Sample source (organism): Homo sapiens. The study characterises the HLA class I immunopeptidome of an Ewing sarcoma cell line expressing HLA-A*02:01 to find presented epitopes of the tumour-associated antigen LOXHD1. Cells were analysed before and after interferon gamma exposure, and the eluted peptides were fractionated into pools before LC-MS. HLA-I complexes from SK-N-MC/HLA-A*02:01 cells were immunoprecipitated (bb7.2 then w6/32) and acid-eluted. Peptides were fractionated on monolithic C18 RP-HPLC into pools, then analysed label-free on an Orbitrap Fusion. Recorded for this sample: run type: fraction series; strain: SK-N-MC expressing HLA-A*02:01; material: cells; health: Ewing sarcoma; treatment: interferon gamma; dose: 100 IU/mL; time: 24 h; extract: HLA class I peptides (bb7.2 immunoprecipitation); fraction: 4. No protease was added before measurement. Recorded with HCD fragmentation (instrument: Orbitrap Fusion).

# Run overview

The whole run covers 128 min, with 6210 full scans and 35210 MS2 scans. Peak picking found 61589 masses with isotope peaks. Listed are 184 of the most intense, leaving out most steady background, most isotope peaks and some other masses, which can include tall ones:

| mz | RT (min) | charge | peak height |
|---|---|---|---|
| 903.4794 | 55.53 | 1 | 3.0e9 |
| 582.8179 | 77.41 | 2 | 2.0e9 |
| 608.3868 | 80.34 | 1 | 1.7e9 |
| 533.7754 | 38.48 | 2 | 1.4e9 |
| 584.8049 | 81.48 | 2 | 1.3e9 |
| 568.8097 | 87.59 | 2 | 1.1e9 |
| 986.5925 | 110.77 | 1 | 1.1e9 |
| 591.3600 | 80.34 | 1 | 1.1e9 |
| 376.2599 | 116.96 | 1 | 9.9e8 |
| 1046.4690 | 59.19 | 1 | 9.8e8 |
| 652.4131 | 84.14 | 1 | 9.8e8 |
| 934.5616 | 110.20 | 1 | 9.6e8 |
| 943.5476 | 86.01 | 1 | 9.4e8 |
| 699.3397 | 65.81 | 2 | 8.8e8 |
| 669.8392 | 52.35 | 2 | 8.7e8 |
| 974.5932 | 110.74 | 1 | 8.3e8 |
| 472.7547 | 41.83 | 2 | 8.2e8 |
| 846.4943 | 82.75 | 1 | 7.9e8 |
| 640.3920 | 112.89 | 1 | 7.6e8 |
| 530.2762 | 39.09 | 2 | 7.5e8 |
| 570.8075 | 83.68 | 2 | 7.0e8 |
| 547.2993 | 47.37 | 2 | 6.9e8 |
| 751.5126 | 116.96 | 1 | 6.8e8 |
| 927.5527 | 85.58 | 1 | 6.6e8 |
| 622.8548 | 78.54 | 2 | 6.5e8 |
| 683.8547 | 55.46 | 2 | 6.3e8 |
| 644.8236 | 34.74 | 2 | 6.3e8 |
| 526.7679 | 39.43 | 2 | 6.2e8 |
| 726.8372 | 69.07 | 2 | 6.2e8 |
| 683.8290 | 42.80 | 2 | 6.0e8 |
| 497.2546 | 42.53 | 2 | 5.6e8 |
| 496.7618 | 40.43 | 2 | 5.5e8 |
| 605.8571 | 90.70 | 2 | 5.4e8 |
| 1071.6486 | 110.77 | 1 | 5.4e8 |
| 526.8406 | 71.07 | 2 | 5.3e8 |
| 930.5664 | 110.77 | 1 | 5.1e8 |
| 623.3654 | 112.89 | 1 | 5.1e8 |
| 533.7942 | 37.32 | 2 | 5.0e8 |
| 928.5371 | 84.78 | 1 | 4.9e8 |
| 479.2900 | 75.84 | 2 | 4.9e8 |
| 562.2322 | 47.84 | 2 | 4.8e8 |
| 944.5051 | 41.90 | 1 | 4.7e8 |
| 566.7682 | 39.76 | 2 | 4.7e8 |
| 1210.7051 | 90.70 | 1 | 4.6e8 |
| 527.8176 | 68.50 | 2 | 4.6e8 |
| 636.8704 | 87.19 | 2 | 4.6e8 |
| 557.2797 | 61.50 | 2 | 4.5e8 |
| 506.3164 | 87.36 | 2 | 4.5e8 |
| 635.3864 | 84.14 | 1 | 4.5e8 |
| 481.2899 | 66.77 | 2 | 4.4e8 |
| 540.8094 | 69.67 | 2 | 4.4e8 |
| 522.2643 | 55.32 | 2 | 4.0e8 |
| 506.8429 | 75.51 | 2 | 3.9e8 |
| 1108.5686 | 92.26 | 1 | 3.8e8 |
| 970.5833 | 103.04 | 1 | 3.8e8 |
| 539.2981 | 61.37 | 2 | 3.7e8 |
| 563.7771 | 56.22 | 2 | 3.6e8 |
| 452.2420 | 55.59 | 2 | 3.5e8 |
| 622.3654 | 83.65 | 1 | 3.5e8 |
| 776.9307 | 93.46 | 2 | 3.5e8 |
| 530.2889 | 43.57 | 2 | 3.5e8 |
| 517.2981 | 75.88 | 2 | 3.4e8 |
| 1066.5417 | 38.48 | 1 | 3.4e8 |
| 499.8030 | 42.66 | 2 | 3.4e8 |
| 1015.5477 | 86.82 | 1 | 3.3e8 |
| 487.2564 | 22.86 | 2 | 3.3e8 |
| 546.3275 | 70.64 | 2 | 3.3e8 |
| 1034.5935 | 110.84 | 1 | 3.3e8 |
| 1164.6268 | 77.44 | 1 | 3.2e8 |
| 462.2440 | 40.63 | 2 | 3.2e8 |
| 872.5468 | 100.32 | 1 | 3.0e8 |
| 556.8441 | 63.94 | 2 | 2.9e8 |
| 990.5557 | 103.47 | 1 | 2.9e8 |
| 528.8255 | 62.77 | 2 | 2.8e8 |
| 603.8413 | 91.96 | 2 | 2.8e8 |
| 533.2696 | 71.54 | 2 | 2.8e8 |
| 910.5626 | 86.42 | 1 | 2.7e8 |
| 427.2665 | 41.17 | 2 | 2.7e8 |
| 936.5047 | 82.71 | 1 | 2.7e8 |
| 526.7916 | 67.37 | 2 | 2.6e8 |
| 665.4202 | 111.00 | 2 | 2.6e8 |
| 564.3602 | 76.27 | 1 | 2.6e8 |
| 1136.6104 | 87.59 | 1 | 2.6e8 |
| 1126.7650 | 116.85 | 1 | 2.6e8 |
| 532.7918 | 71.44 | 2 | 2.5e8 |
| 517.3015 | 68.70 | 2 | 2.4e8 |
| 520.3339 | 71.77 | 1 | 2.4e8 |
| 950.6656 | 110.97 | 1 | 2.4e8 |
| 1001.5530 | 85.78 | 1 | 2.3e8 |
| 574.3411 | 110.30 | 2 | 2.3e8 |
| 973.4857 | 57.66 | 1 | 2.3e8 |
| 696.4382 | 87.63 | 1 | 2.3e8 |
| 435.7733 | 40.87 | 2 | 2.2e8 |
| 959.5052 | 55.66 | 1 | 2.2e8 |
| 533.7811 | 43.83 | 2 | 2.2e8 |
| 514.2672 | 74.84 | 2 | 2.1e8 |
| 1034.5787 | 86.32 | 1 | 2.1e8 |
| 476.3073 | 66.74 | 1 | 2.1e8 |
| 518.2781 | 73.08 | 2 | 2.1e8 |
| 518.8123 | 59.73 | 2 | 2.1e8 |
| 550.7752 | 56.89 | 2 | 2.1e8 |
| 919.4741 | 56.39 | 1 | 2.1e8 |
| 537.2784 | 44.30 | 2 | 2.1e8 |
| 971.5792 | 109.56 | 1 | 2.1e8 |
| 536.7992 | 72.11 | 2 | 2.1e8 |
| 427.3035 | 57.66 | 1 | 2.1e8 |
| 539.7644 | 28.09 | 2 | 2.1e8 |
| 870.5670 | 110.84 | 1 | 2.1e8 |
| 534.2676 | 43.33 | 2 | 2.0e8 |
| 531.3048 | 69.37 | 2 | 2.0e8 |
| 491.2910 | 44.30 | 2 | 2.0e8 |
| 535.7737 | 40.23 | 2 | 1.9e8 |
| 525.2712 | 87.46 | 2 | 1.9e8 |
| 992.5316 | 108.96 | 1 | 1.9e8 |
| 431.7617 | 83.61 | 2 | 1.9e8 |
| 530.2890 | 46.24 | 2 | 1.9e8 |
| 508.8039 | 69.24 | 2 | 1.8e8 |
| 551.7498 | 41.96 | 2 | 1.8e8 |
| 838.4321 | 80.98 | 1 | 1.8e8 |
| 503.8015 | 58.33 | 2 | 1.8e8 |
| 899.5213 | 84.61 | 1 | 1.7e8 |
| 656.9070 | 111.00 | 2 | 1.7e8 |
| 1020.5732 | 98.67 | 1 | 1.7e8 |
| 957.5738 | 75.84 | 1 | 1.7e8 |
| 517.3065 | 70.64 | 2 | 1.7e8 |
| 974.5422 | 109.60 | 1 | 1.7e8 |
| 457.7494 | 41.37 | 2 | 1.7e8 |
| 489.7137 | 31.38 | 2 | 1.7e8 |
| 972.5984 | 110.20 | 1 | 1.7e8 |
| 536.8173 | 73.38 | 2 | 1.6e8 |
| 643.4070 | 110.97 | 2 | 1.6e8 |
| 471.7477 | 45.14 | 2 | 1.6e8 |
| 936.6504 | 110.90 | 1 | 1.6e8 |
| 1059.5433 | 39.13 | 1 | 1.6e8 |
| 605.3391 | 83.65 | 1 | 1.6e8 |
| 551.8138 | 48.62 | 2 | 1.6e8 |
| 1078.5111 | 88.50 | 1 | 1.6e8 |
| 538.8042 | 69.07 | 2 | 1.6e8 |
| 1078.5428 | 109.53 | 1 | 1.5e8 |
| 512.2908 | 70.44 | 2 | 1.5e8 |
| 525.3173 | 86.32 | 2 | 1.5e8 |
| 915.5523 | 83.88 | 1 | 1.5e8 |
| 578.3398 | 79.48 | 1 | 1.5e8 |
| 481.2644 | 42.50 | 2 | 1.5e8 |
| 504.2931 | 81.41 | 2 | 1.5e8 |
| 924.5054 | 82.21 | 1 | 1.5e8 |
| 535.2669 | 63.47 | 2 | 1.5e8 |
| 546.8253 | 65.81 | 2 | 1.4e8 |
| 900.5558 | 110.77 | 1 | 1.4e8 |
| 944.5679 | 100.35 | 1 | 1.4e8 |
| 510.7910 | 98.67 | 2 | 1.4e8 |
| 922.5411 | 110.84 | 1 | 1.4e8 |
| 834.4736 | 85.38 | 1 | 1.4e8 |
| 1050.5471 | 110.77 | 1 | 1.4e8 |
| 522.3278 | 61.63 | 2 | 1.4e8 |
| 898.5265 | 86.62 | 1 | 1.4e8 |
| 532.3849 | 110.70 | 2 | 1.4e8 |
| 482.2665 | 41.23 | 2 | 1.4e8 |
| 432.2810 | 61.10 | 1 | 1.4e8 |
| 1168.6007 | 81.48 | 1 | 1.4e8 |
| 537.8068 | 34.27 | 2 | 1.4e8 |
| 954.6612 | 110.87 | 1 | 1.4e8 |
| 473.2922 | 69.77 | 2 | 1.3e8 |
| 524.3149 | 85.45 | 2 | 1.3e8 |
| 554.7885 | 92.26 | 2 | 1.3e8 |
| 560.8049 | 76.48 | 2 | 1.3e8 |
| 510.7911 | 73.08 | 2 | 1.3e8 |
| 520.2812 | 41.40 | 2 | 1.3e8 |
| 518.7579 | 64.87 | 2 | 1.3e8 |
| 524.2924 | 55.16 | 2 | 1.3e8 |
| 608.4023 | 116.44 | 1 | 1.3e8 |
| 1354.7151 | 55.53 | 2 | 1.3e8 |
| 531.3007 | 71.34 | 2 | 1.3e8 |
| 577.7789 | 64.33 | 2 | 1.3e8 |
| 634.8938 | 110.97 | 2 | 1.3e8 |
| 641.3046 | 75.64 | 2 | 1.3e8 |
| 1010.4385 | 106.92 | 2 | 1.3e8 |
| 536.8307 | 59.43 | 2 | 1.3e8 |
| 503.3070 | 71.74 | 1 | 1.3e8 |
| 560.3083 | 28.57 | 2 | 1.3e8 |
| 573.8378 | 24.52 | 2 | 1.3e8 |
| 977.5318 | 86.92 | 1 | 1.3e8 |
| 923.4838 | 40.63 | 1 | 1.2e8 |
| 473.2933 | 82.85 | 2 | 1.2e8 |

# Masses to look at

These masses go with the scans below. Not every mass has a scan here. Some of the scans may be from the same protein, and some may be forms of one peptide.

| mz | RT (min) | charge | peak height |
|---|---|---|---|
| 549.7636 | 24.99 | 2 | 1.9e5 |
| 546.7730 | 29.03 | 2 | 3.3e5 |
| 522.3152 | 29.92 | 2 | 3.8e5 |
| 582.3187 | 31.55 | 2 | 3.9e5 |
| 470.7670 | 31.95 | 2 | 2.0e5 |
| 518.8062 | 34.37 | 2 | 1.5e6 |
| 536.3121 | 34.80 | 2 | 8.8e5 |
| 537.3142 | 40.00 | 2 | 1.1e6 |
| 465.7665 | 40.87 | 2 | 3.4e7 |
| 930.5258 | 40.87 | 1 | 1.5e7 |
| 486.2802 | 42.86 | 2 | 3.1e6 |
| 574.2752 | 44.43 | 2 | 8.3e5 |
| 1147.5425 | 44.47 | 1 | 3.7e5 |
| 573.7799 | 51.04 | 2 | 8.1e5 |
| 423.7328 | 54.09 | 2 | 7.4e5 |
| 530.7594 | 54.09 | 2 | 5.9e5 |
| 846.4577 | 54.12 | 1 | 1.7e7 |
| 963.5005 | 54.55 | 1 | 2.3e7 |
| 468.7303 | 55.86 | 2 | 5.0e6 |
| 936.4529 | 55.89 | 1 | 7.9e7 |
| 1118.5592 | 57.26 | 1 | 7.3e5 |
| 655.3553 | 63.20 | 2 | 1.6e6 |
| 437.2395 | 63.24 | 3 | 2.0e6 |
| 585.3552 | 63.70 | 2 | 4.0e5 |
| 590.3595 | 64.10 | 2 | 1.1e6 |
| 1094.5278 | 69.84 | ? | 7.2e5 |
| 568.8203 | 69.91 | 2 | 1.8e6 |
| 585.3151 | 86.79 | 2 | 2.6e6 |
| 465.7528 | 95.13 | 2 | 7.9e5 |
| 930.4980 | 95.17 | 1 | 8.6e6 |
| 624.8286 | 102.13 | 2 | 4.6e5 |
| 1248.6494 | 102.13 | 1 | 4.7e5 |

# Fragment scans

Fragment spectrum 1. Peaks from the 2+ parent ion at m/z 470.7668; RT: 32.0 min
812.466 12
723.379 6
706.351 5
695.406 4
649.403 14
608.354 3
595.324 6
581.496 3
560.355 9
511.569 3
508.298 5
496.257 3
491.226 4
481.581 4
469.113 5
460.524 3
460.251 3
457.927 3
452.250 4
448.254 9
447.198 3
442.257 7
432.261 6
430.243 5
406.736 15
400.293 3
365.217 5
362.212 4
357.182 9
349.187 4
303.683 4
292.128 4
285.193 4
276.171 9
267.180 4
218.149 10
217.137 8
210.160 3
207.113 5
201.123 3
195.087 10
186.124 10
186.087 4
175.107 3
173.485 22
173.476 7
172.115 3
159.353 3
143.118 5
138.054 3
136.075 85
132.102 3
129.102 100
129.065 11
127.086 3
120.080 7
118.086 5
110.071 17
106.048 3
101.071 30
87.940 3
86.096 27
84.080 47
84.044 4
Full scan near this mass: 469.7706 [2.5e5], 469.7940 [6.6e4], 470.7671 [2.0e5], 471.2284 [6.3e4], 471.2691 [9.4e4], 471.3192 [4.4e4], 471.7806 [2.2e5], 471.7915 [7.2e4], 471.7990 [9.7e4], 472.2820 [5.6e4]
Top candidate: GAYGKVFKA (prob. 0.98)
Peak labels:
218.149,y2
365.217,y3
649.403,y6
812.466,y7
406.736,y7++
442.257,y8++
129.065,b2
292.128,b3
723.379,b7
201.123,y2-NH3
706.351,b7-NH3
101.071,a2
285.193,int. GKV
349.187,int. YGK
432.261,int. GKVF
448.254,int. YGKV
84.080,imm. K-NH3
120.080,imm. F
136.075,imm. Y

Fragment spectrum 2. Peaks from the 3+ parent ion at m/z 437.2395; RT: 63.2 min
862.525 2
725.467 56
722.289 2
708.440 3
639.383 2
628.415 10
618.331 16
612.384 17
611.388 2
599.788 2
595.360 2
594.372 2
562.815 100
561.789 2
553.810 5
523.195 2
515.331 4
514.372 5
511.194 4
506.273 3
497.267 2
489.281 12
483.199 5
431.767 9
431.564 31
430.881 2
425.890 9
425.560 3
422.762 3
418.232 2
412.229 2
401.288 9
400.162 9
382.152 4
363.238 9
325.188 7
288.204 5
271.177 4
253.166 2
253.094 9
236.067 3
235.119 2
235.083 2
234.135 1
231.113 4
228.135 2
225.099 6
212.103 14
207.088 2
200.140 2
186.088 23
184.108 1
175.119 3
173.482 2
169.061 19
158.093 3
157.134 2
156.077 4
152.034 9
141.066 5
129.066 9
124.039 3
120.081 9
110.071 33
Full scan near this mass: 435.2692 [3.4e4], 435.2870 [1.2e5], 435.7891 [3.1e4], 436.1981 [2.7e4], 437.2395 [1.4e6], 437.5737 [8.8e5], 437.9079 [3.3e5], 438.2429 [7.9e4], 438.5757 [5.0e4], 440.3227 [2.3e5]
Top candidate: GQFDHPNIIRL (prob. 0.99)
Peak labels:
288.204,y2
401.288,y3
514.372,y4
628.415,y5
725.467,y6
363.238,y6++
862.525,y7
431.767,y7++
489.281,y8++
562.815,y9++
418.232,y10+++
186.088,b2
271.177,y2-NH3
611.388,y5-NH3
708.440,y6-NH3
553.810,y9-H2O++
618.331,y10-NH3++
169.061,b2-NH3
158.093,a2
431.564,prec-NH3+++
184.108,int. PN-CO
200.140,int. NI-CO
212.103,int. PN
225.099,int. DH-CO
228.135,int. NI
235.119,int. HP
253.094,int. DH
325.188,int. PNI
400.162,int. FDH
594.372,int. PNIIR
110.071,imm. H
120.081,imm. F

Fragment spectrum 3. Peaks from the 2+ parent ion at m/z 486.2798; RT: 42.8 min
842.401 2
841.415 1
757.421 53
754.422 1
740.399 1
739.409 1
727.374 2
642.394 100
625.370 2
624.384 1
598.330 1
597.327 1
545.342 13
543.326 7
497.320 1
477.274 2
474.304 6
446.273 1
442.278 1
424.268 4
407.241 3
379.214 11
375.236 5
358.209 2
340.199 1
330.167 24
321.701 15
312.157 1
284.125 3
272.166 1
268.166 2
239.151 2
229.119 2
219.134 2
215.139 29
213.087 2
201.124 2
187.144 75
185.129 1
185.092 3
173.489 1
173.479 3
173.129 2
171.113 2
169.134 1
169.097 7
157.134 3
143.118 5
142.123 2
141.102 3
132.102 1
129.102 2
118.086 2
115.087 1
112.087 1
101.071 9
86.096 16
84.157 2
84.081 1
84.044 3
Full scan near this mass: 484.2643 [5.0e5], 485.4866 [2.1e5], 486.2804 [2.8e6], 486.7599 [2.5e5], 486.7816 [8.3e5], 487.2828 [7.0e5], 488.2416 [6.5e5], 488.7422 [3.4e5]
Top candidate: TLDPAVRTV (prob. 0.99)
Peak labels:
118.086,y1
219.134,y2
375.236,y3
474.304,y4
545.342,y5
642.394,y6
321.701,y6++
757.421,y7
379.214,y7++
215.139,b2
330.167,b3
597.327,b6
201.124,y2-H2O
358.209,y3-NH3
624.384,y6-H2O
625.370,y6-NH3
739.409,y7-H2O
740.399,y7-NH3
312.157,b3-H2O
187.144,a2
477.274,prec-H2O++
141.102,int. PA-CO
143.118,int. AV-CO
169.097,int. PA
171.113,int. AV
185.092,int. DP-CO
213.087,int. DP
229.119,int. LD
268.166,int. PAV
284.125,int. DPA
424.268,int. PAVR
86.096,imm. L/I
112.087,imm. R-NH3

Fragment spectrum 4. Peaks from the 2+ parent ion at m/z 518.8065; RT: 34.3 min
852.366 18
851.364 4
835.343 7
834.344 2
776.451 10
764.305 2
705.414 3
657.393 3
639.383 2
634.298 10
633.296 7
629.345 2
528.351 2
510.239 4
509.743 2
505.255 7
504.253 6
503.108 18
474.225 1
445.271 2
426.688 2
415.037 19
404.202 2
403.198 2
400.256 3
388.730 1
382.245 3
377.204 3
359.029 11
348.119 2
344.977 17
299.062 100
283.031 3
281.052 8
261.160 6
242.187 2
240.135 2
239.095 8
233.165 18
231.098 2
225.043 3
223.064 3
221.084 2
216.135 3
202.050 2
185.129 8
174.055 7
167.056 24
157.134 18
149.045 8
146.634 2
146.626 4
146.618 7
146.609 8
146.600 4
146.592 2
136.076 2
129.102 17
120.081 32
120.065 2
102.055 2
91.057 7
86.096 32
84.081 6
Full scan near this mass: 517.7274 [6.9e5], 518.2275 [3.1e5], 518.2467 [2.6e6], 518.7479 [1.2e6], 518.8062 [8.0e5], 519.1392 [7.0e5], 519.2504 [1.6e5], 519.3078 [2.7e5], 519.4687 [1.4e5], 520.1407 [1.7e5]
Top candidate: FLASKLKET (prob. 0.99)
Peak labels:
120.065,y1
377.204,y3
705.414,y6
776.451,y7
388.730,y7++
445.271,y8++
261.160,b2
102.055,y1-H2O
231.098,y2-H2O
233.165,a2
400.256,int. LASK
84.081,imm. K-NH3
86.096,imm. L/I
120.081,imm. F

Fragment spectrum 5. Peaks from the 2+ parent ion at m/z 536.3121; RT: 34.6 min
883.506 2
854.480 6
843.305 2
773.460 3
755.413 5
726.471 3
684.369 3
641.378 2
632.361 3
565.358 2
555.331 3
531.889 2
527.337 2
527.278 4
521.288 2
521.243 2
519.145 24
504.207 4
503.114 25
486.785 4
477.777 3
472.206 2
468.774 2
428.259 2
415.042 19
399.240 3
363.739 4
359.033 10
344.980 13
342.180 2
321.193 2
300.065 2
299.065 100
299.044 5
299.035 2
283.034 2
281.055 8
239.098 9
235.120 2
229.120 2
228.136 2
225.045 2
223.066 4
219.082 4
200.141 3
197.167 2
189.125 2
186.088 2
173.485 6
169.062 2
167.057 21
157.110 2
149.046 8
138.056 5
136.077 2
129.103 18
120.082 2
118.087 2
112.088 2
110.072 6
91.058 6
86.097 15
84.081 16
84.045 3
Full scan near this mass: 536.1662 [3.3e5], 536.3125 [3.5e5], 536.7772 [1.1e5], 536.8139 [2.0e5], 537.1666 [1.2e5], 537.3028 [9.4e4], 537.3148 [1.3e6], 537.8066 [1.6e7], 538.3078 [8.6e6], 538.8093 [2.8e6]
Top candidate: RLEKNLEAV (prob. 0.90)
Peak labels:
118.087,y1
189.125,y2
399.240,b3
527.337,b4
641.378,b5
321.193,b5++
883.506,b7
477.777,b8++
468.774,b8-H2O++
84.045,imm. E-H2O
84.081,imm. K-NH3
86.097,imm. L/I
112.088,imm. R-NH3

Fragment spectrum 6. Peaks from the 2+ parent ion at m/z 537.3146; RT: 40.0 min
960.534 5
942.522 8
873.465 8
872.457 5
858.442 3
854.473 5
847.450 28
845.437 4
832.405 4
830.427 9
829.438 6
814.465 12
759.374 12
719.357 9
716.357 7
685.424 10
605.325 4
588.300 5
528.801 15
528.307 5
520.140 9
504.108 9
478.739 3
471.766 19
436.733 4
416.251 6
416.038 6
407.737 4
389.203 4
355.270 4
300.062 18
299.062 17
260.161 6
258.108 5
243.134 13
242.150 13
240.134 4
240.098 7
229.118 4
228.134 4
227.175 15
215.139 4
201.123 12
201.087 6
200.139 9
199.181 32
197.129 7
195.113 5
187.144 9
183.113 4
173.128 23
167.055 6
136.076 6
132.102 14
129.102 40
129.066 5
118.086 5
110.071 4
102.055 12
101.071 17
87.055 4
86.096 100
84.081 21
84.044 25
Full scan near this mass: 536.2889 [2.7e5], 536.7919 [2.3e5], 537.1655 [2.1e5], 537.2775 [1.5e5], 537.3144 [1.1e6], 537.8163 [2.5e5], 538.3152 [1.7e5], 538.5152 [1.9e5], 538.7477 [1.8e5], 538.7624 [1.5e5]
Top candidate: LLKTTQEQL (prob. 0.99)
Peak labels:
132.102,y1
260.161,y2
389.203,y3
719.357,y6
847.450,y7
960.534,y8
227.175,b2
355.270,b3
685.424,b6
814.465,b7
407.737,b7++
942.522,b8
471.766,b8++
242.150,y2-H2O
243.134,y2-NH3
829.438,y7-H2O
830.427,y7-NH3
199.181,a2
528.307,prec-H2O++
528.801,prec-NH3++
240.098,int. QE-H2O
258.108,int. QE
84.044,imm. E-H2O
84.081,imm. K-NH3
86.096,imm. L/I
101.071,imm. Q
102.055,imm. E

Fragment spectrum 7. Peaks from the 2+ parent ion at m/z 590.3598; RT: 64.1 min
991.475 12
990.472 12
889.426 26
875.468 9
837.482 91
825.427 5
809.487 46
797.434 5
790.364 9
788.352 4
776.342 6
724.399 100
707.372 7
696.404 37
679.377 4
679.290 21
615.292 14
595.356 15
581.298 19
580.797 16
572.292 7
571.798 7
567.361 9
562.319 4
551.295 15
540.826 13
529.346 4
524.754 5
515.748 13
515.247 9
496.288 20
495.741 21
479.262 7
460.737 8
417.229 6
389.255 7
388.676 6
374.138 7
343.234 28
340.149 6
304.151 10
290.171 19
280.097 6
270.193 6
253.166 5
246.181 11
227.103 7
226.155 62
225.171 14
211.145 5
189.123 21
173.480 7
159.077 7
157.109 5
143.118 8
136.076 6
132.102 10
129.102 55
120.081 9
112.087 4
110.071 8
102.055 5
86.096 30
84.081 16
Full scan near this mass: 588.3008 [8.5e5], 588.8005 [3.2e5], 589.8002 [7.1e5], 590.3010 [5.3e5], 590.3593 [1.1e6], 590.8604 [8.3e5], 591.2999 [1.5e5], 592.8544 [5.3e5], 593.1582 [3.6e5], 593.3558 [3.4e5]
Top candidate: RLPEVELPKV (prob. 0.99)
Peak labels:
246.181,y2
343.234,y3
270.193,b2
496.288,b4
595.356,b5
724.399,b6
837.482,b7
253.166,b2-NH3
479.262,b4-NH3
707.372,b6-NH3
567.361,a5
696.404,a6
809.487,a7
84.081,imm. K-NH3
86.096,imm. L/I
102.055,imm. E
112.087,imm. R-NH3

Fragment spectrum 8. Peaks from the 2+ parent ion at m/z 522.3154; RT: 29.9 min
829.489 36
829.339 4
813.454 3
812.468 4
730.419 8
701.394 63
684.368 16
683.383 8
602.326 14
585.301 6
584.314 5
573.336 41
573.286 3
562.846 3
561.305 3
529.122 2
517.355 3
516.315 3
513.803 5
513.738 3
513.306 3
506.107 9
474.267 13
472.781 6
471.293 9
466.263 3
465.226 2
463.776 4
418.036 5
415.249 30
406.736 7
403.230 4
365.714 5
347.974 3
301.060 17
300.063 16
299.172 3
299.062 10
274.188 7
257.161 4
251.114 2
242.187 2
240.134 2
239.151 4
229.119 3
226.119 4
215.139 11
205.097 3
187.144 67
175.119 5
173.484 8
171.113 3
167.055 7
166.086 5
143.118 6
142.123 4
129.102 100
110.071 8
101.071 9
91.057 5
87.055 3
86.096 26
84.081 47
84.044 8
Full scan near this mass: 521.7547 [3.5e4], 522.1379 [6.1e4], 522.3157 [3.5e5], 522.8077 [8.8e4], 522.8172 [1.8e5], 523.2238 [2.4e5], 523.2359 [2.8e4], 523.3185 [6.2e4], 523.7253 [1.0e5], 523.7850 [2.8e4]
Top candidate: TLKQGIERV (prob. 0.99)
Peak labels:
274.188,y2
403.230,y3
516.315,y4
573.336,y5
701.394,y6
829.489,y7
415.249,y7++
215.139,b2
471.293,b4
463.776,b8++
257.161,y2-NH3
683.383,y6-H2O
684.368,y6-NH3
812.468,y7-NH3
406.736,y7-NH3++
187.144,a2
513.306,prec-H2O++
513.803,prec-NH3++
143.118,int. GI-CO
171.113,int. GI
242.187,int. LK
299.172,int. QGI
84.044,imm. E-H2O
84.081,imm. K-NH3
86.096,imm. L/I
101.071,imm. Q

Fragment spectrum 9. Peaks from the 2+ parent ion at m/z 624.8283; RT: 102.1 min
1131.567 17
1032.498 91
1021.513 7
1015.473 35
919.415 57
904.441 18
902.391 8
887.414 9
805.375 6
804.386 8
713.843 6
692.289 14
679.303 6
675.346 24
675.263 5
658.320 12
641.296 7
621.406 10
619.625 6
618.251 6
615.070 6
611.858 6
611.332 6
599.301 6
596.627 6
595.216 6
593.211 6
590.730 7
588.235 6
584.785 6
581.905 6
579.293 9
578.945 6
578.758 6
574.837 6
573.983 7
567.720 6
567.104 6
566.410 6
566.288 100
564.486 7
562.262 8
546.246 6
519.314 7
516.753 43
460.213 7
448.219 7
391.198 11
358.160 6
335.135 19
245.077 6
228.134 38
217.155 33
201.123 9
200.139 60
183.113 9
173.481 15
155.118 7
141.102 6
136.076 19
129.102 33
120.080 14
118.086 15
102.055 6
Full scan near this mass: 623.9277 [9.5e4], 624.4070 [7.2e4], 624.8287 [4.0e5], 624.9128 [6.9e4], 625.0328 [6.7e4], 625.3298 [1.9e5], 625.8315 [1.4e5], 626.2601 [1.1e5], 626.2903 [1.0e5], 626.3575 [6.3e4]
Top candidate: NIYGNIEDLVV (prob. 0.99)
Peak labels:
118.086,y1
217.155,y2
1021.513,y9
228.134,b2
391.198,b3
448.219,b4
562.262,b5
675.346,b6
804.386,b7
919.415,b8
1032.498,b9
1131.567,b10
658.320,b6-NH3
902.391,b8-NH3
1015.473,b9-NH3
200.139,a2
245.077,int. ED
335.135,int. YGN
358.160,int. IED
102.055,imm. E
136.076,imm. Y

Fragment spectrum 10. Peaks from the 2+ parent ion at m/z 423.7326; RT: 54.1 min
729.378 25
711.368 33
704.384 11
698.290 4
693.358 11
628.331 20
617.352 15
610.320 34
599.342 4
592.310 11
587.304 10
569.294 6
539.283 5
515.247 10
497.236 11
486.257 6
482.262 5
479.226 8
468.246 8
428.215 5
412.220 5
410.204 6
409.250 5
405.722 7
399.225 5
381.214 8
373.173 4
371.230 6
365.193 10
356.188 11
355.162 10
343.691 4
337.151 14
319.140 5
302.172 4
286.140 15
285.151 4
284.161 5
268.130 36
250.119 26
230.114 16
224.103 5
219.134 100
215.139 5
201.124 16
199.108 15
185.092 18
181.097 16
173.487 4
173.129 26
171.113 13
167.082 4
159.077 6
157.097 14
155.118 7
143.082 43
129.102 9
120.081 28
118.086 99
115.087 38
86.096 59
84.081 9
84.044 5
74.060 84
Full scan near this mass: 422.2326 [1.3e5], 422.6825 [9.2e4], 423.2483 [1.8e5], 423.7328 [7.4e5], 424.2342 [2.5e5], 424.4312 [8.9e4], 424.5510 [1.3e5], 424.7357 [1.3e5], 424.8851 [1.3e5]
Top candidate: AASPTSITV (prob. 0.99)
Peak labels:
118.086,y1
219.134,y2
617.352,y6
704.384,y7
143.082,b2
230.114,b3
428.215,b5
515.247,b6
628.331,b7
729.378,b8
201.124,y2-H2O
599.342,y6-H2O
410.204,b5-H2O
497.236,b6-H2O
610.320,b7-H2O
711.368,b8-H2O
115.087,a2
157.097,int. SP-CO
159.077,int. AS
167.082,int. SP-H2O
171.113,int. PT-CO
181.097,int. PT-H2O
185.092,int. SP
199.108,int. PT
215.139,int. IT
268.130,int. SPT-H2O
284.161,int. TSI-H2O
286.140,int. SPT
302.172,int. TSI
373.173,int. SPTS
399.225,int. PTSI
74.060,imm. T
86.096,imm. L/I

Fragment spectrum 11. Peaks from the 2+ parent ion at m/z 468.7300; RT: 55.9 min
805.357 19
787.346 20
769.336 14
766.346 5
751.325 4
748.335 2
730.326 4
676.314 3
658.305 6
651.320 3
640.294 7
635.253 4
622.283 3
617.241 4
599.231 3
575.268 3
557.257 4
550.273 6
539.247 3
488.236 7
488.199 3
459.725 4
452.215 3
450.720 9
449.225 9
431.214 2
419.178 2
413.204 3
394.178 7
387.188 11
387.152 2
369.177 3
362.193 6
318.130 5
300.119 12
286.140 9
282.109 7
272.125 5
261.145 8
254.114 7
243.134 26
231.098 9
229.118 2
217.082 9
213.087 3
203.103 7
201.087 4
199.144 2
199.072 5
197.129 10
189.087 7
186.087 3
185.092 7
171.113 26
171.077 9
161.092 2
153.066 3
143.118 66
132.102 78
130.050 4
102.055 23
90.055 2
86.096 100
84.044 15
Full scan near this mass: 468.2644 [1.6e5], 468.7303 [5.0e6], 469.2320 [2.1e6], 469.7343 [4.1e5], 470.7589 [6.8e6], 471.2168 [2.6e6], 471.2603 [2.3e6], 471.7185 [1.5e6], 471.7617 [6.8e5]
Top candidate: GLDTTSTEL (prob. 0.99)
Peak labels:
132.102,y1
261.145,y2
362.193,y3
449.225,y4
550.273,y5
651.320,y6
766.346,y7
171.113,b2
286.140,b3
387.188,b4
488.236,b5
575.268,b6
676.314,b7
805.357,b8
243.134,y2-H2O
431.214,y4-H2O
748.335,y7-H2O
369.177,b4-H2O
557.257,b6-H2O
658.305,b7-H2O
787.346,b8-H2O
143.118,a2
459.725,prec-H2O++
161.092,int. TS-CO
171.077,int. TS-H2O
185.092,int. TT-H2O
189.087,int. TS
199.072,int. DT-H2O
203.103,int. TT
213.087,int. TE-H2O
217.082,int. DT
229.118,int. LD
231.098,int. TE
300.119,int. DTT-H2O
318.130,int. DTT
419.178,int. TSTE
84.044,imm. E-H2O
86.096,imm. L/I
102.055,imm. E

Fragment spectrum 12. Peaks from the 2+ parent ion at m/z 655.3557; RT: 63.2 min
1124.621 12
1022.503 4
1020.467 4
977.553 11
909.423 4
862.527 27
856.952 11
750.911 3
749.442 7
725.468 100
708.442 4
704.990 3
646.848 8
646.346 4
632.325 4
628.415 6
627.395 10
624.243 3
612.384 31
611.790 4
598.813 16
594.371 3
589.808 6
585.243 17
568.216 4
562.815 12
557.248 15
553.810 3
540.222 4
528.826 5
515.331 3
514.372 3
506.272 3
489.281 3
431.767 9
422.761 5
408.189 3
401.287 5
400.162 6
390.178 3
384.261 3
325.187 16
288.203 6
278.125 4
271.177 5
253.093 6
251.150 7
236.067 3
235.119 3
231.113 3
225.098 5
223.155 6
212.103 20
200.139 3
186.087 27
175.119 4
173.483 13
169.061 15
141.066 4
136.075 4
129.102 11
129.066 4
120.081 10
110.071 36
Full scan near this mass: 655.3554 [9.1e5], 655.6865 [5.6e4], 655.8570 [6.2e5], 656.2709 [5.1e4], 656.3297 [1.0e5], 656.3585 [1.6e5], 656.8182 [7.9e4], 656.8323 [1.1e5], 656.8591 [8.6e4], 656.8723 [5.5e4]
Same neutral mass as scan 2, at another charge and at about the same time. Shared peaks include that scan's y3, y4, y5, y6, y7, y7++, y8++ and y9++.
Top candidate: GQFDHPNIIRL (prob. 0.99)
Peak labels:
288.203,y2
401.287,y3
514.372,y4
628.415,y5
725.468,y6
862.527,y7
431.767,y7++
977.553,y8
489.281,y8++
1124.621,y9
562.815,y9++
186.087,b2
585.243,b5
909.423,b8
1022.503,b9
589.808,b10++
271.177,y2-NH3
384.261,y3-NH3
708.442,y6-NH3
553.810,y9-H2O++
169.061,b2-NH3
568.216,b5-NH3
557.248,a5
646.346,prec-H2O++
646.848,prec-NH3++
212.103,int. PN
225.098,int. DH-CO
235.119,int. HP
253.093,int. DH
325.187,int. PNI
400.162,int. FDH
594.371,int. PNIIR
110.071,imm. H
120.081,imm. F

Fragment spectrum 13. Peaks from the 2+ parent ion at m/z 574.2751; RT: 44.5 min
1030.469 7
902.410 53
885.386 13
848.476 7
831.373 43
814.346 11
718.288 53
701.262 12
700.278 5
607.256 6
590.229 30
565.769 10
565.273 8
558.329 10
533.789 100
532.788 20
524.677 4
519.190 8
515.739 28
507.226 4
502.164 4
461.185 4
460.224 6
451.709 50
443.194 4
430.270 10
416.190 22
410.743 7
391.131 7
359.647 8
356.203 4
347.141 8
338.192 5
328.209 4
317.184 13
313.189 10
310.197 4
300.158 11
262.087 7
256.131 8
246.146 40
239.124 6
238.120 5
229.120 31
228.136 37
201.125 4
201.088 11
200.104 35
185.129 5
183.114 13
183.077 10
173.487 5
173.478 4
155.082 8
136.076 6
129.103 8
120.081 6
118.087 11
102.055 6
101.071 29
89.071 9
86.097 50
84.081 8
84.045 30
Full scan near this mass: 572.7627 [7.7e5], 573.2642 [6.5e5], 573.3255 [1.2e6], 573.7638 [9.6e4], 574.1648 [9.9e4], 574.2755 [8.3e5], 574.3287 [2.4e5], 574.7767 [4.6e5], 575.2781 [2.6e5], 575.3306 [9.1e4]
Top candidate: AQM(ox)NEQLAQV (prob. 0.99)
Peak labels:
118.087,y1
246.146,y2
317.184,y3
430.270,y4
558.329,y5
200.104,b2
347.141,b3
461.185,b4
590.229,b5
718.288,b6
831.373,b7
902.410,b8
1030.469,b9
228.136,y2-H2O
229.120,y2-NH3
300.158,y3-NH3
183.077,b2-NH3
700.278,b6-H2O
701.262,b6-NH3
814.346,b7-NH3
885.386,b8-NH3
565.273,prec-H2O++
565.769,prec-NH3++
185.129,int. LA
262.087,int. M(ox)N
313.189,int. QLA
391.131,int. M(ox)NE
519.190,int. QM(ox)NE
84.045,imm. E-H2O
86.097,imm. L/I
101.071,imm. Q
102.055,imm. E

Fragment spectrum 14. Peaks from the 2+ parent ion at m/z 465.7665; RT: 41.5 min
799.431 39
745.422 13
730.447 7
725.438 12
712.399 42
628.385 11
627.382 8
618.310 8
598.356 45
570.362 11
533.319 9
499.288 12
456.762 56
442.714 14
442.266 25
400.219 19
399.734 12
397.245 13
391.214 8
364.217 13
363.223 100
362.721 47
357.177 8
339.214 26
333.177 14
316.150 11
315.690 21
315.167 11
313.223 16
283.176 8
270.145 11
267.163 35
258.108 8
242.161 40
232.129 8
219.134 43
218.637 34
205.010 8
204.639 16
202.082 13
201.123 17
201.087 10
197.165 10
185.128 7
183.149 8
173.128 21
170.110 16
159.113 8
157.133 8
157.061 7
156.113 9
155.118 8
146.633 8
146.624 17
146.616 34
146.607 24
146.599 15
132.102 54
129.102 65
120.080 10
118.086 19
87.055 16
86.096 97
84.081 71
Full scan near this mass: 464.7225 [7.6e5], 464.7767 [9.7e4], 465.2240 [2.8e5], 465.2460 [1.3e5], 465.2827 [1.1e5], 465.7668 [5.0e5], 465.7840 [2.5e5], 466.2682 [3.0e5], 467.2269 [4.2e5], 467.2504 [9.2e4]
Top candidate: KIAEGVNSL (prob. 0.99)
Peak labels:
132.102,y1
219.134,y2
333.177,y3
618.310,y6
313.223,b3
442.266,b4
499.288,b5
598.356,b6
712.399,b7
799.431,b8
400.219,b8++
201.123,y2-H2O
315.167,y3-H2O
316.150,y3-NH3
391.214,b8-H2O++
570.362,a6
456.762,prec-H2O++
258.108,int. AEG
357.177,int. AEGV
84.081,imm. K-NH3
86.096,imm. L/I
87.055,imm. N

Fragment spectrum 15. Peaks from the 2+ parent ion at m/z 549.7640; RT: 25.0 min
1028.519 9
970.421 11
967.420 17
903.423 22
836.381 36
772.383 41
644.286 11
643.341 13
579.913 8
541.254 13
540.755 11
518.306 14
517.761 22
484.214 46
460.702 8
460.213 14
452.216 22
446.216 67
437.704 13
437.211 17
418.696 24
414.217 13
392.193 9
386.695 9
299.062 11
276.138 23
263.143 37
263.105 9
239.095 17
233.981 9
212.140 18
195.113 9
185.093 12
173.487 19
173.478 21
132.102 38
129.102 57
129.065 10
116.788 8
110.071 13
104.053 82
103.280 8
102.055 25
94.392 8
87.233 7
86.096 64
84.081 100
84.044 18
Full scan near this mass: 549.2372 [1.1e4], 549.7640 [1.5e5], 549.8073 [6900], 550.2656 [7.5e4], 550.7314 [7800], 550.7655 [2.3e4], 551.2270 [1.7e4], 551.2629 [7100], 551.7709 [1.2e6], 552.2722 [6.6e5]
Top candidate: KM(ox)KSSEEMI (prob. 0.90)
Peak labels:
132.102,y1
263.143,y2
970.421,y8
276.138,b2
836.381,b7
418.696,b7++
967.420,b8
484.214,b8++
212.140,b2-CH4SO
643.341,b6-CH4SO
772.383,b7-CH4SO
903.423,b8-CH4SO
517.761,prec-CH4SO++
540.755,prec-H2O++
541.254,prec-NH3++
84.044,imm. E-H2O
84.081,imm. K-NH3
86.096,imm. L/I
102.055,imm. E
104.053,imm. M

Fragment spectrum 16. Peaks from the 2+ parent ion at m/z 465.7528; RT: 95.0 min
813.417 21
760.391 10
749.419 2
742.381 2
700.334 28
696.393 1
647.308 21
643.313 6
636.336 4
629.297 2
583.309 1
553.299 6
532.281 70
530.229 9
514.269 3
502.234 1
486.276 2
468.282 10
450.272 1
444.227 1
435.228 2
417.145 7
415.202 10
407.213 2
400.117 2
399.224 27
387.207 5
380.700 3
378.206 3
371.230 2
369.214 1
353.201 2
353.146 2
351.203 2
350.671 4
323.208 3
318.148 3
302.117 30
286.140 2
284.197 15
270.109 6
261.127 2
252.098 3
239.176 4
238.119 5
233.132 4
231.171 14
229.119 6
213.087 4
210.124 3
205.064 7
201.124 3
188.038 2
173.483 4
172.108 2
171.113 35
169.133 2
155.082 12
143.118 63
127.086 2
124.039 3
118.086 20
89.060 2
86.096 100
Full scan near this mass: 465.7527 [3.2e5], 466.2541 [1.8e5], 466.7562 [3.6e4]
Top candidate: GLLDPGM(ox)LV (prob. 0.99)
Peak labels:
118.086,y1
231.171,y2
378.206,y3
435.228,y4
532.281,y5
647.308,y6
760.391,y7
171.113,b2
284.197,b3
399.224,b4
553.299,b6
700.334,b7
813.417,b8
468.282,y5-CH4SO
583.309,y6-CH4SO
629.297,y6-H2O
696.393,y7-CH4SO
742.381,y7-H2O
636.336,b7-CH4SO
749.419,b8-CH4SO
143.118,a2
371.230,a4
127.086,int. PG-CO
155.082,int. PG
201.124,int. LD-CO
205.064,int. GM(ox)
213.087,int. DP
229.119,int. LD
233.132,int. M(ox)L-CO
261.127,int. M(ox)L
270.109,int. DPG
302.117,int. PGM(ox)
318.148,int. GM(ox)L
415.202,int. PGM(ox)L
417.145,int. DPGM(ox)
86.096,imm. L/I

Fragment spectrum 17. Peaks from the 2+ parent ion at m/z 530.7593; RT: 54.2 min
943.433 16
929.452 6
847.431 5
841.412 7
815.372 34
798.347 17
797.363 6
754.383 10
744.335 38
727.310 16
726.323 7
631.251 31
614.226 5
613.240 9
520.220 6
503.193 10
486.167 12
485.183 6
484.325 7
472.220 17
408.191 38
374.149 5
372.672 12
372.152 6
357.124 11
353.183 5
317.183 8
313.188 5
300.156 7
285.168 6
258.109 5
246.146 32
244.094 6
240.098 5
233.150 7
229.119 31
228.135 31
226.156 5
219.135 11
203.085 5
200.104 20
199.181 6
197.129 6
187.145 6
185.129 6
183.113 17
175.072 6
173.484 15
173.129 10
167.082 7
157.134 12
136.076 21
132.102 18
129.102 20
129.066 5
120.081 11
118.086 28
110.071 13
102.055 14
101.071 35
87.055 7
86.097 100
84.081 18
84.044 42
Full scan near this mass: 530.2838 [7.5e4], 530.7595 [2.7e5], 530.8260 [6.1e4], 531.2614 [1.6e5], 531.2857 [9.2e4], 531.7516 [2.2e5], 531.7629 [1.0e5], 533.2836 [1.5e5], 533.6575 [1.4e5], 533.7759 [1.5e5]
Relative to scan 13, the neutral mass is about 87.03 Da lighter. The peaks in common include scan 13's y1, y2 and y3. Shifted by that mass: that scan's b4 to 374.149 (b3 here), b5 to 503.193 (b4 here), b6 to 631.251 (b5 here), b7 to 744.335 (b6 here), b8 to 815.372 (b7 here).
Top candidate: QMNEQLAQV (prob. 0.99)
Peak labels:
118.086,y1
246.146,y2
317.183,y3
374.149,b3
503.193,b4
631.251,b5
744.335,b6
815.372,b7
943.433,b8
228.135,y2-H2O
229.119,y2-NH3
300.156,y3-NH3
357.124,b3-NH3
485.183,b4-H2O
486.167,b4-NH3
613.240,b5-H2O
614.226,b5-NH3
726.323,b6-H2O
727.310,b6-NH3
797.363,b7-H2O
798.347,b7-NH3
101.071,a1
157.134,int. LA-CO
185.129,int. LA
200.104,int. AQ
240.098,int. EQ-H2O
244.094,int. NE
258.109,int. EQ
313.188,int. QLA
372.152,int. NEQ
84.044,imm. E-H2O
86.097,imm. L/I
87.055,imm. N
102.055,imm. E

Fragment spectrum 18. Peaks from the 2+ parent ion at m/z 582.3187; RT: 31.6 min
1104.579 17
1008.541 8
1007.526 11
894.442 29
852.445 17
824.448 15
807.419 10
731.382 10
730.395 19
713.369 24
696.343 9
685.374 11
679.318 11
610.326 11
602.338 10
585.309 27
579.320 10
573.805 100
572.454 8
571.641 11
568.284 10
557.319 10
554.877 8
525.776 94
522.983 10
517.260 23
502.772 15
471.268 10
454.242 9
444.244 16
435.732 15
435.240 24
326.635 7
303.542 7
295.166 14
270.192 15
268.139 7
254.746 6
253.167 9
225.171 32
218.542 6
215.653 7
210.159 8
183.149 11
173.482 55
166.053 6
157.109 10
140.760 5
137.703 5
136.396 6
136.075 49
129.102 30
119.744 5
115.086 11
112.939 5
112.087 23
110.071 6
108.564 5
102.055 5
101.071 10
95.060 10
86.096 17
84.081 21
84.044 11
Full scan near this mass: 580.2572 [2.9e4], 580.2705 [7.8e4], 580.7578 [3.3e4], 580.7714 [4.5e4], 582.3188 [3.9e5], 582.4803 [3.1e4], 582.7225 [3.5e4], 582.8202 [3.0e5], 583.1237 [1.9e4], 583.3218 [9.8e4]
Top candidate: RLSNNQRYL (prob. 0.99)
Peak labels:
295.166,y2
579.320,y4
807.419,y6
894.442,y7
1007.526,y8
270.192,b2
471.268,b4
585.309,b5
713.369,b6
435.240,b7++
253.167,b2-NH3
454.242,b4-NH3
568.284,b5-NH3
696.343,b6-NH3
852.445,b7-NH3
557.319,a5
685.374,a6
573.805,prec-NH3++
84.044,imm. Q-NH3
86.096,imm. L/I
101.071,imm. Q
112.087,imm. R-NH3
136.075,imm. Y

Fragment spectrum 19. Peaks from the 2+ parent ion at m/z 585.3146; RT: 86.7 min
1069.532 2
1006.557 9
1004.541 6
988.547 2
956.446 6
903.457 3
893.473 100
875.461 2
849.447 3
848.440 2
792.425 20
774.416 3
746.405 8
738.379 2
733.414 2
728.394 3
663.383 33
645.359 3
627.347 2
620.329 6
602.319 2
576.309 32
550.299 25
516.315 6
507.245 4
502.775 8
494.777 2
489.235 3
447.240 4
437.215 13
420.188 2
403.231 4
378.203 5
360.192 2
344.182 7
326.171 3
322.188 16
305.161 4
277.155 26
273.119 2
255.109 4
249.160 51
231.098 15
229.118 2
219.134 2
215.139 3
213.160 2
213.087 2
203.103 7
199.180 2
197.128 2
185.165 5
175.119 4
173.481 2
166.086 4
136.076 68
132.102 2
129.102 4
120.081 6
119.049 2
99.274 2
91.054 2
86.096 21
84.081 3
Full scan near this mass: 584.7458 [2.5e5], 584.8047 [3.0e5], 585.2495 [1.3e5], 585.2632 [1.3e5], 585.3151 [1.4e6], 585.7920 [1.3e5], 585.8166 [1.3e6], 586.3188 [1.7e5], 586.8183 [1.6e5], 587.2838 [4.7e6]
Top candidate: YLTELIDRF (prob. 0.99)
Peak labels:
166.086,y1
322.188,y2
437.215,y3
550.299,y4
663.383,y5
792.425,y6
893.473,y7
447.240,y7++
1006.557,y8
277.155,b2
378.203,b3
507.245,b4
620.329,b5
733.414,b6
848.440,b7
1004.541,b8
502.775,b8++
305.161,y2-NH3
420.188,y3-NH3
774.416,y6-H2O
875.461,y7-H2O
988.547,y8-H2O
494.777,y8-H2O++
360.192,b3-H2O
489.235,b4-H2O
602.319,b5-H2O
249.160,a2
576.309,prec-H2O++
197.128,int. LT-H2O
203.103,int. TE-CO
213.087,int. TE-H2O
215.139,int. LT
229.118,int. ID
231.098,int. TE
326.171,int. LTE-H2O
344.182,int. LTE
86.096,imm. L/I
120.081,imm. F
136.076,imm. Y

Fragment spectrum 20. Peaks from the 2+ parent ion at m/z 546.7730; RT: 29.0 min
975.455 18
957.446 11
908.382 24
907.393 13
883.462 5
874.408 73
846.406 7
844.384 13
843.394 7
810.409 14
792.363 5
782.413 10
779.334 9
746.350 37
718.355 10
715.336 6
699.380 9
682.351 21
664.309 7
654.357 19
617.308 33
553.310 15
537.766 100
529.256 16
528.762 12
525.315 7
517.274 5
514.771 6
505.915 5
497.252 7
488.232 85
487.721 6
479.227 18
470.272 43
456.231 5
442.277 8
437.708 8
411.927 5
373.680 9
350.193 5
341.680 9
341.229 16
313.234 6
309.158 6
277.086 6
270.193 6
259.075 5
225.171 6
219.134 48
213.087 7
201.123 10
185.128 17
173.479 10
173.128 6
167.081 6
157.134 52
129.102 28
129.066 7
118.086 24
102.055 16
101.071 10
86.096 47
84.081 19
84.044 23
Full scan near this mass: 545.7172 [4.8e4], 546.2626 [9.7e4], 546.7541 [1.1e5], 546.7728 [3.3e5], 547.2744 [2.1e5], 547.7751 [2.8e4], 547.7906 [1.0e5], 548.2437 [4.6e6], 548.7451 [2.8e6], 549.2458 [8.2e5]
Top candidate: RLAEM(ox)EQTV (prob. 0.99)
Peak labels:
118.086,y1
219.134,y2
270.193,b2
341.229,b3
470.272,b4
617.308,b5
309.158,b5++
746.350,b6
373.680,b6++
874.408,b7
437.708,b7++
975.455,b8
488.232,b8++
201.123,y2-H2O
553.310,b5-CH4SO
682.351,b6-CH4SO
810.409,b7-CH4SO
957.446,b8-H2O
479.227,b8-H2O++
313.234,a3
442.277,a4
718.355,a6
514.771,prec-CH4SO++
537.766,prec-H2O++
259.075,int. EM(ox)-H2O
277.086,int. EM(ox)
84.044,imm. E-H2O
86.096,imm. L/I
101.071,imm. Q
102.055,imm. E
Probable second peptide in the scan: ALEDM(ox)NREV (2+, m/z 546.75): b2 185.128, y4 517.274, y5 664.309, y6 779.334, y7 908.382

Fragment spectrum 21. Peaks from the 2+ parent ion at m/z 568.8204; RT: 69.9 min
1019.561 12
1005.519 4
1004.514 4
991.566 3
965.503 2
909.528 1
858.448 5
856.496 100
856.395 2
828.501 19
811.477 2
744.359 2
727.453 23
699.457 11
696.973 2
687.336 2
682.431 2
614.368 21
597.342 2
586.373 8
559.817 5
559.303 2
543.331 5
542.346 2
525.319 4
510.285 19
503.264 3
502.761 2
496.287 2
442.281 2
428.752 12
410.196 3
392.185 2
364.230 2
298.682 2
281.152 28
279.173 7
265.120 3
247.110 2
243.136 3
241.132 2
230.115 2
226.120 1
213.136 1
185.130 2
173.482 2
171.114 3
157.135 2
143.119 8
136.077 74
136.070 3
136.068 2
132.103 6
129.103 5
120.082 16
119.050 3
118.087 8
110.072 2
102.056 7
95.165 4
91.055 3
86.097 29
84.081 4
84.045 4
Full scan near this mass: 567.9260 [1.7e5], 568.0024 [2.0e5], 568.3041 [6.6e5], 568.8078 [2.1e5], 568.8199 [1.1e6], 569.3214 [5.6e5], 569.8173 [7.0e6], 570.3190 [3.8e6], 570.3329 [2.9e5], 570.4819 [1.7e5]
Top candidate: RTIATALEYV (prob. 0.99)
Peak labels:
118.087,y1
281.152,y2
410.196,y3
442.281,b4
543.331,b5
614.368,b6
727.453,b7
364.230,b7++
856.496,b8
428.752,b8++
1019.561,b9
510.285,b9++
392.185,y3-H2O
241.132,b2-NH3
525.319,b5-H2O
597.342,b6-NH3
298.682,b6-H2O++
586.373,a6
699.457,a7
828.501,a8
991.566,a9
559.817,prec-H2O++
157.135,int. IA-CO
185.130,int. IA
243.136,int. LE
84.045,imm. E-H2O
86.097,imm. L/I
102.056,imm. E
136.077,imm. Y

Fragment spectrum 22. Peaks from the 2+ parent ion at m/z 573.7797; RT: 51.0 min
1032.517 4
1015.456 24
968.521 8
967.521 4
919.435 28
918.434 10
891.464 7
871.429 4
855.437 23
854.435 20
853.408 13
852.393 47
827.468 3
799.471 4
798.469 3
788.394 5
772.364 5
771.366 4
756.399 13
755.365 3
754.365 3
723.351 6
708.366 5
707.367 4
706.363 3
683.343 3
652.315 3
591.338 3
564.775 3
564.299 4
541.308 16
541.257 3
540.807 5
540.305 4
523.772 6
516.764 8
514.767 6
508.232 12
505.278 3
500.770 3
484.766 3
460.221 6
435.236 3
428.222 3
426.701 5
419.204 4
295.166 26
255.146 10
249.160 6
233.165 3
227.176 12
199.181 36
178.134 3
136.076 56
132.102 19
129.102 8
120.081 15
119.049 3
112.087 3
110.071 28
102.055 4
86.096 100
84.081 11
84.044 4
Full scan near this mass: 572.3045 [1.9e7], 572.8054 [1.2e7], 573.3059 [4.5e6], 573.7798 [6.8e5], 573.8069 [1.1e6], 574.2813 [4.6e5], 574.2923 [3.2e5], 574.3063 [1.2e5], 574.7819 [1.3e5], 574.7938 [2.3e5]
Top candidate: KTFQM(ox)AEYL (prob. 0.99)
Peak labels:
132.102,y1
295.166,y2
505.278,b4
652.315,b5
723.351,b6
852.393,b7
426.701,b7++
1015.456,b8
508.232,b8++
853.408,y7-CH4SO
788.394,b7-CH4SO
564.775,prec-H2O++
84.044,imm. E-H2O
84.081,imm. K-NH3
86.096,imm. L/I
102.055,imm. E
120.081,imm. F
136.076,imm. Y

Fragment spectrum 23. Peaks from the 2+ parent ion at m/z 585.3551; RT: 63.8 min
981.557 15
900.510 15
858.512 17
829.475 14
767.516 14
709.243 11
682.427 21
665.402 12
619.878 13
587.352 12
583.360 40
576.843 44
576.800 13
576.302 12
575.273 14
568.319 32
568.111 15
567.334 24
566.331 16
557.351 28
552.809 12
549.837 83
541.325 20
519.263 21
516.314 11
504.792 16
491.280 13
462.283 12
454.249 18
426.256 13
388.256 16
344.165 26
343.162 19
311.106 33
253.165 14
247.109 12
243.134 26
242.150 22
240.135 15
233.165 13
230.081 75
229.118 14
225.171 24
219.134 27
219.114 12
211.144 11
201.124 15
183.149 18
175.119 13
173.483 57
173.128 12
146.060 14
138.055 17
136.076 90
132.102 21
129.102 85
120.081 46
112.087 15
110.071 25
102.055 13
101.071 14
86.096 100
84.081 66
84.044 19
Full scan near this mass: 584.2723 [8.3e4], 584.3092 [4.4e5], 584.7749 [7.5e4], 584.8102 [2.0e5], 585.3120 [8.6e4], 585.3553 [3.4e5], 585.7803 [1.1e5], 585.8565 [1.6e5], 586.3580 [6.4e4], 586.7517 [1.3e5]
Top candidate: RLALEVLERA (prob. 0.90)
Peak labels:
587.352,y5
829.475,y7
900.510,y8
583.360,b5
682.427,b6
253.165,b2-NH3
566.331,b5-NH3
665.402,b6-NH3
576.843,prec-NH3++
84.044,imm. E-H2O
86.096,imm. L/I
102.055,imm. E
112.087,imm. R-NH3

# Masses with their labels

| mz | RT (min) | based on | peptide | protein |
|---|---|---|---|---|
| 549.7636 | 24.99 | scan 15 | KM(ox)KSSEEMI | SYNRG |
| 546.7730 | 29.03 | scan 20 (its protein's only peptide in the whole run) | RLAEM(ox)EQTV | CEP290 (rests on one peptide) |
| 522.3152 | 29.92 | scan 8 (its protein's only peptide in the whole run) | TLKQGIERV | SKIC2 (rests on one peptide) |
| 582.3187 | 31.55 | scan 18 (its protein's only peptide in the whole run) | RLSNNQRYL | ZFYVE21 (rests on one peptide) |
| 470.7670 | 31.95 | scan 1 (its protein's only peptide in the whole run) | GAYGKVFKA | CDK6 (rests on one peptide) |
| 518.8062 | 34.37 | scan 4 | FLASKLKET | CCND2 |
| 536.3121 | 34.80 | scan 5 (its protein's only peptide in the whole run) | RLEKNLEAV | LMTK2 (rests on one peptide) |
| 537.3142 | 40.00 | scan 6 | LLKTTQEQL | RRBP1 |
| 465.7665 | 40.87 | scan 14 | KIAEGVNSL | RFC2 |
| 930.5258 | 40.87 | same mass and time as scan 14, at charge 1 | KIAEGVNSL | RFC2 |
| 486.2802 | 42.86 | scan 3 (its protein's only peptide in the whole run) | TLDPAVRTV | RNF150 (rests on one peptide) |
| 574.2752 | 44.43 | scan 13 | AQM(ox)NEQLAQV | SGO2 |
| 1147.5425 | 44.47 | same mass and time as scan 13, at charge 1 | AQM(ox)NEQLAQV | SGO2 |
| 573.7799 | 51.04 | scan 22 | KTFQM(ox)AEYL | RFC2 |
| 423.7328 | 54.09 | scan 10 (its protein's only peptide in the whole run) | AASPTSITV | NEO1 (rests on one peptide) |
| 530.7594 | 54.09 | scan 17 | QMNEQLAQV | SGO2 |
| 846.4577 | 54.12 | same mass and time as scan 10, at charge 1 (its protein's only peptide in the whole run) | AASPTSITV | NEO1 (rests on one peptide) |
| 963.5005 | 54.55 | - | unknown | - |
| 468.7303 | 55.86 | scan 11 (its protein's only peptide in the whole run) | GLDTTSTEL | EIF6 (rests on one peptide) |
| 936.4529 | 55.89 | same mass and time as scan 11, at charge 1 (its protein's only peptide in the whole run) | GLDTTSTEL | EIF6 (rests on one peptide) |
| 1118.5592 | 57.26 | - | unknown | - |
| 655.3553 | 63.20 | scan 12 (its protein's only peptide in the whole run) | GQFDHPNIIRL | EPHA3 (or a close relative) (rests on one peptide) |
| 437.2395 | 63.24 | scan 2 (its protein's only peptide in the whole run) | GQFDHPNIIRL | EPHA3 (or a close relative) (rests on one peptide) |
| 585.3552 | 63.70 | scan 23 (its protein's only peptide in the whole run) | RLALEVLERA | AKIP1 (rests on one peptide) |
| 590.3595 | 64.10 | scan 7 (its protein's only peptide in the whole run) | RLPEVELPKV | PRX (rests on one peptide) |
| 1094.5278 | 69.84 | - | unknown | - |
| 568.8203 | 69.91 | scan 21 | RTIATALEYV | BLOC1S1 |
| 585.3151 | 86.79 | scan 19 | YLTELIDRF | STK26 |
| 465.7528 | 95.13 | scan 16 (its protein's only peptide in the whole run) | GLLDPGM(ox)LV | NR2C2 (rests on one peptide) |
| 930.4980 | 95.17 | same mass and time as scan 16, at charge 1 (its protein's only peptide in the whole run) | GLLDPGM(ox)LV | NR2C2 (rests on one peptide) |
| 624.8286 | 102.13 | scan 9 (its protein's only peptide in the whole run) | NIYGNIEDLVV | AGPS (rests on one peptide) |
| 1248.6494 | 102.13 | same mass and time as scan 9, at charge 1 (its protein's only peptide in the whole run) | NIYGNIEDLVV | AGPS (rests on one peptide) |

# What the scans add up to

- Scans 13 and 17: 2 peptides of Shugoshin 2 (SGO2, Q562F6). These scans cover residues 458-467 of its 1265 residues.
- Scans 14 and 22: 2 peptides of Replication factor C subunit 2 (RFC2, P35250). These scans cover residues 304-312 and 326-334 of its 354 residues.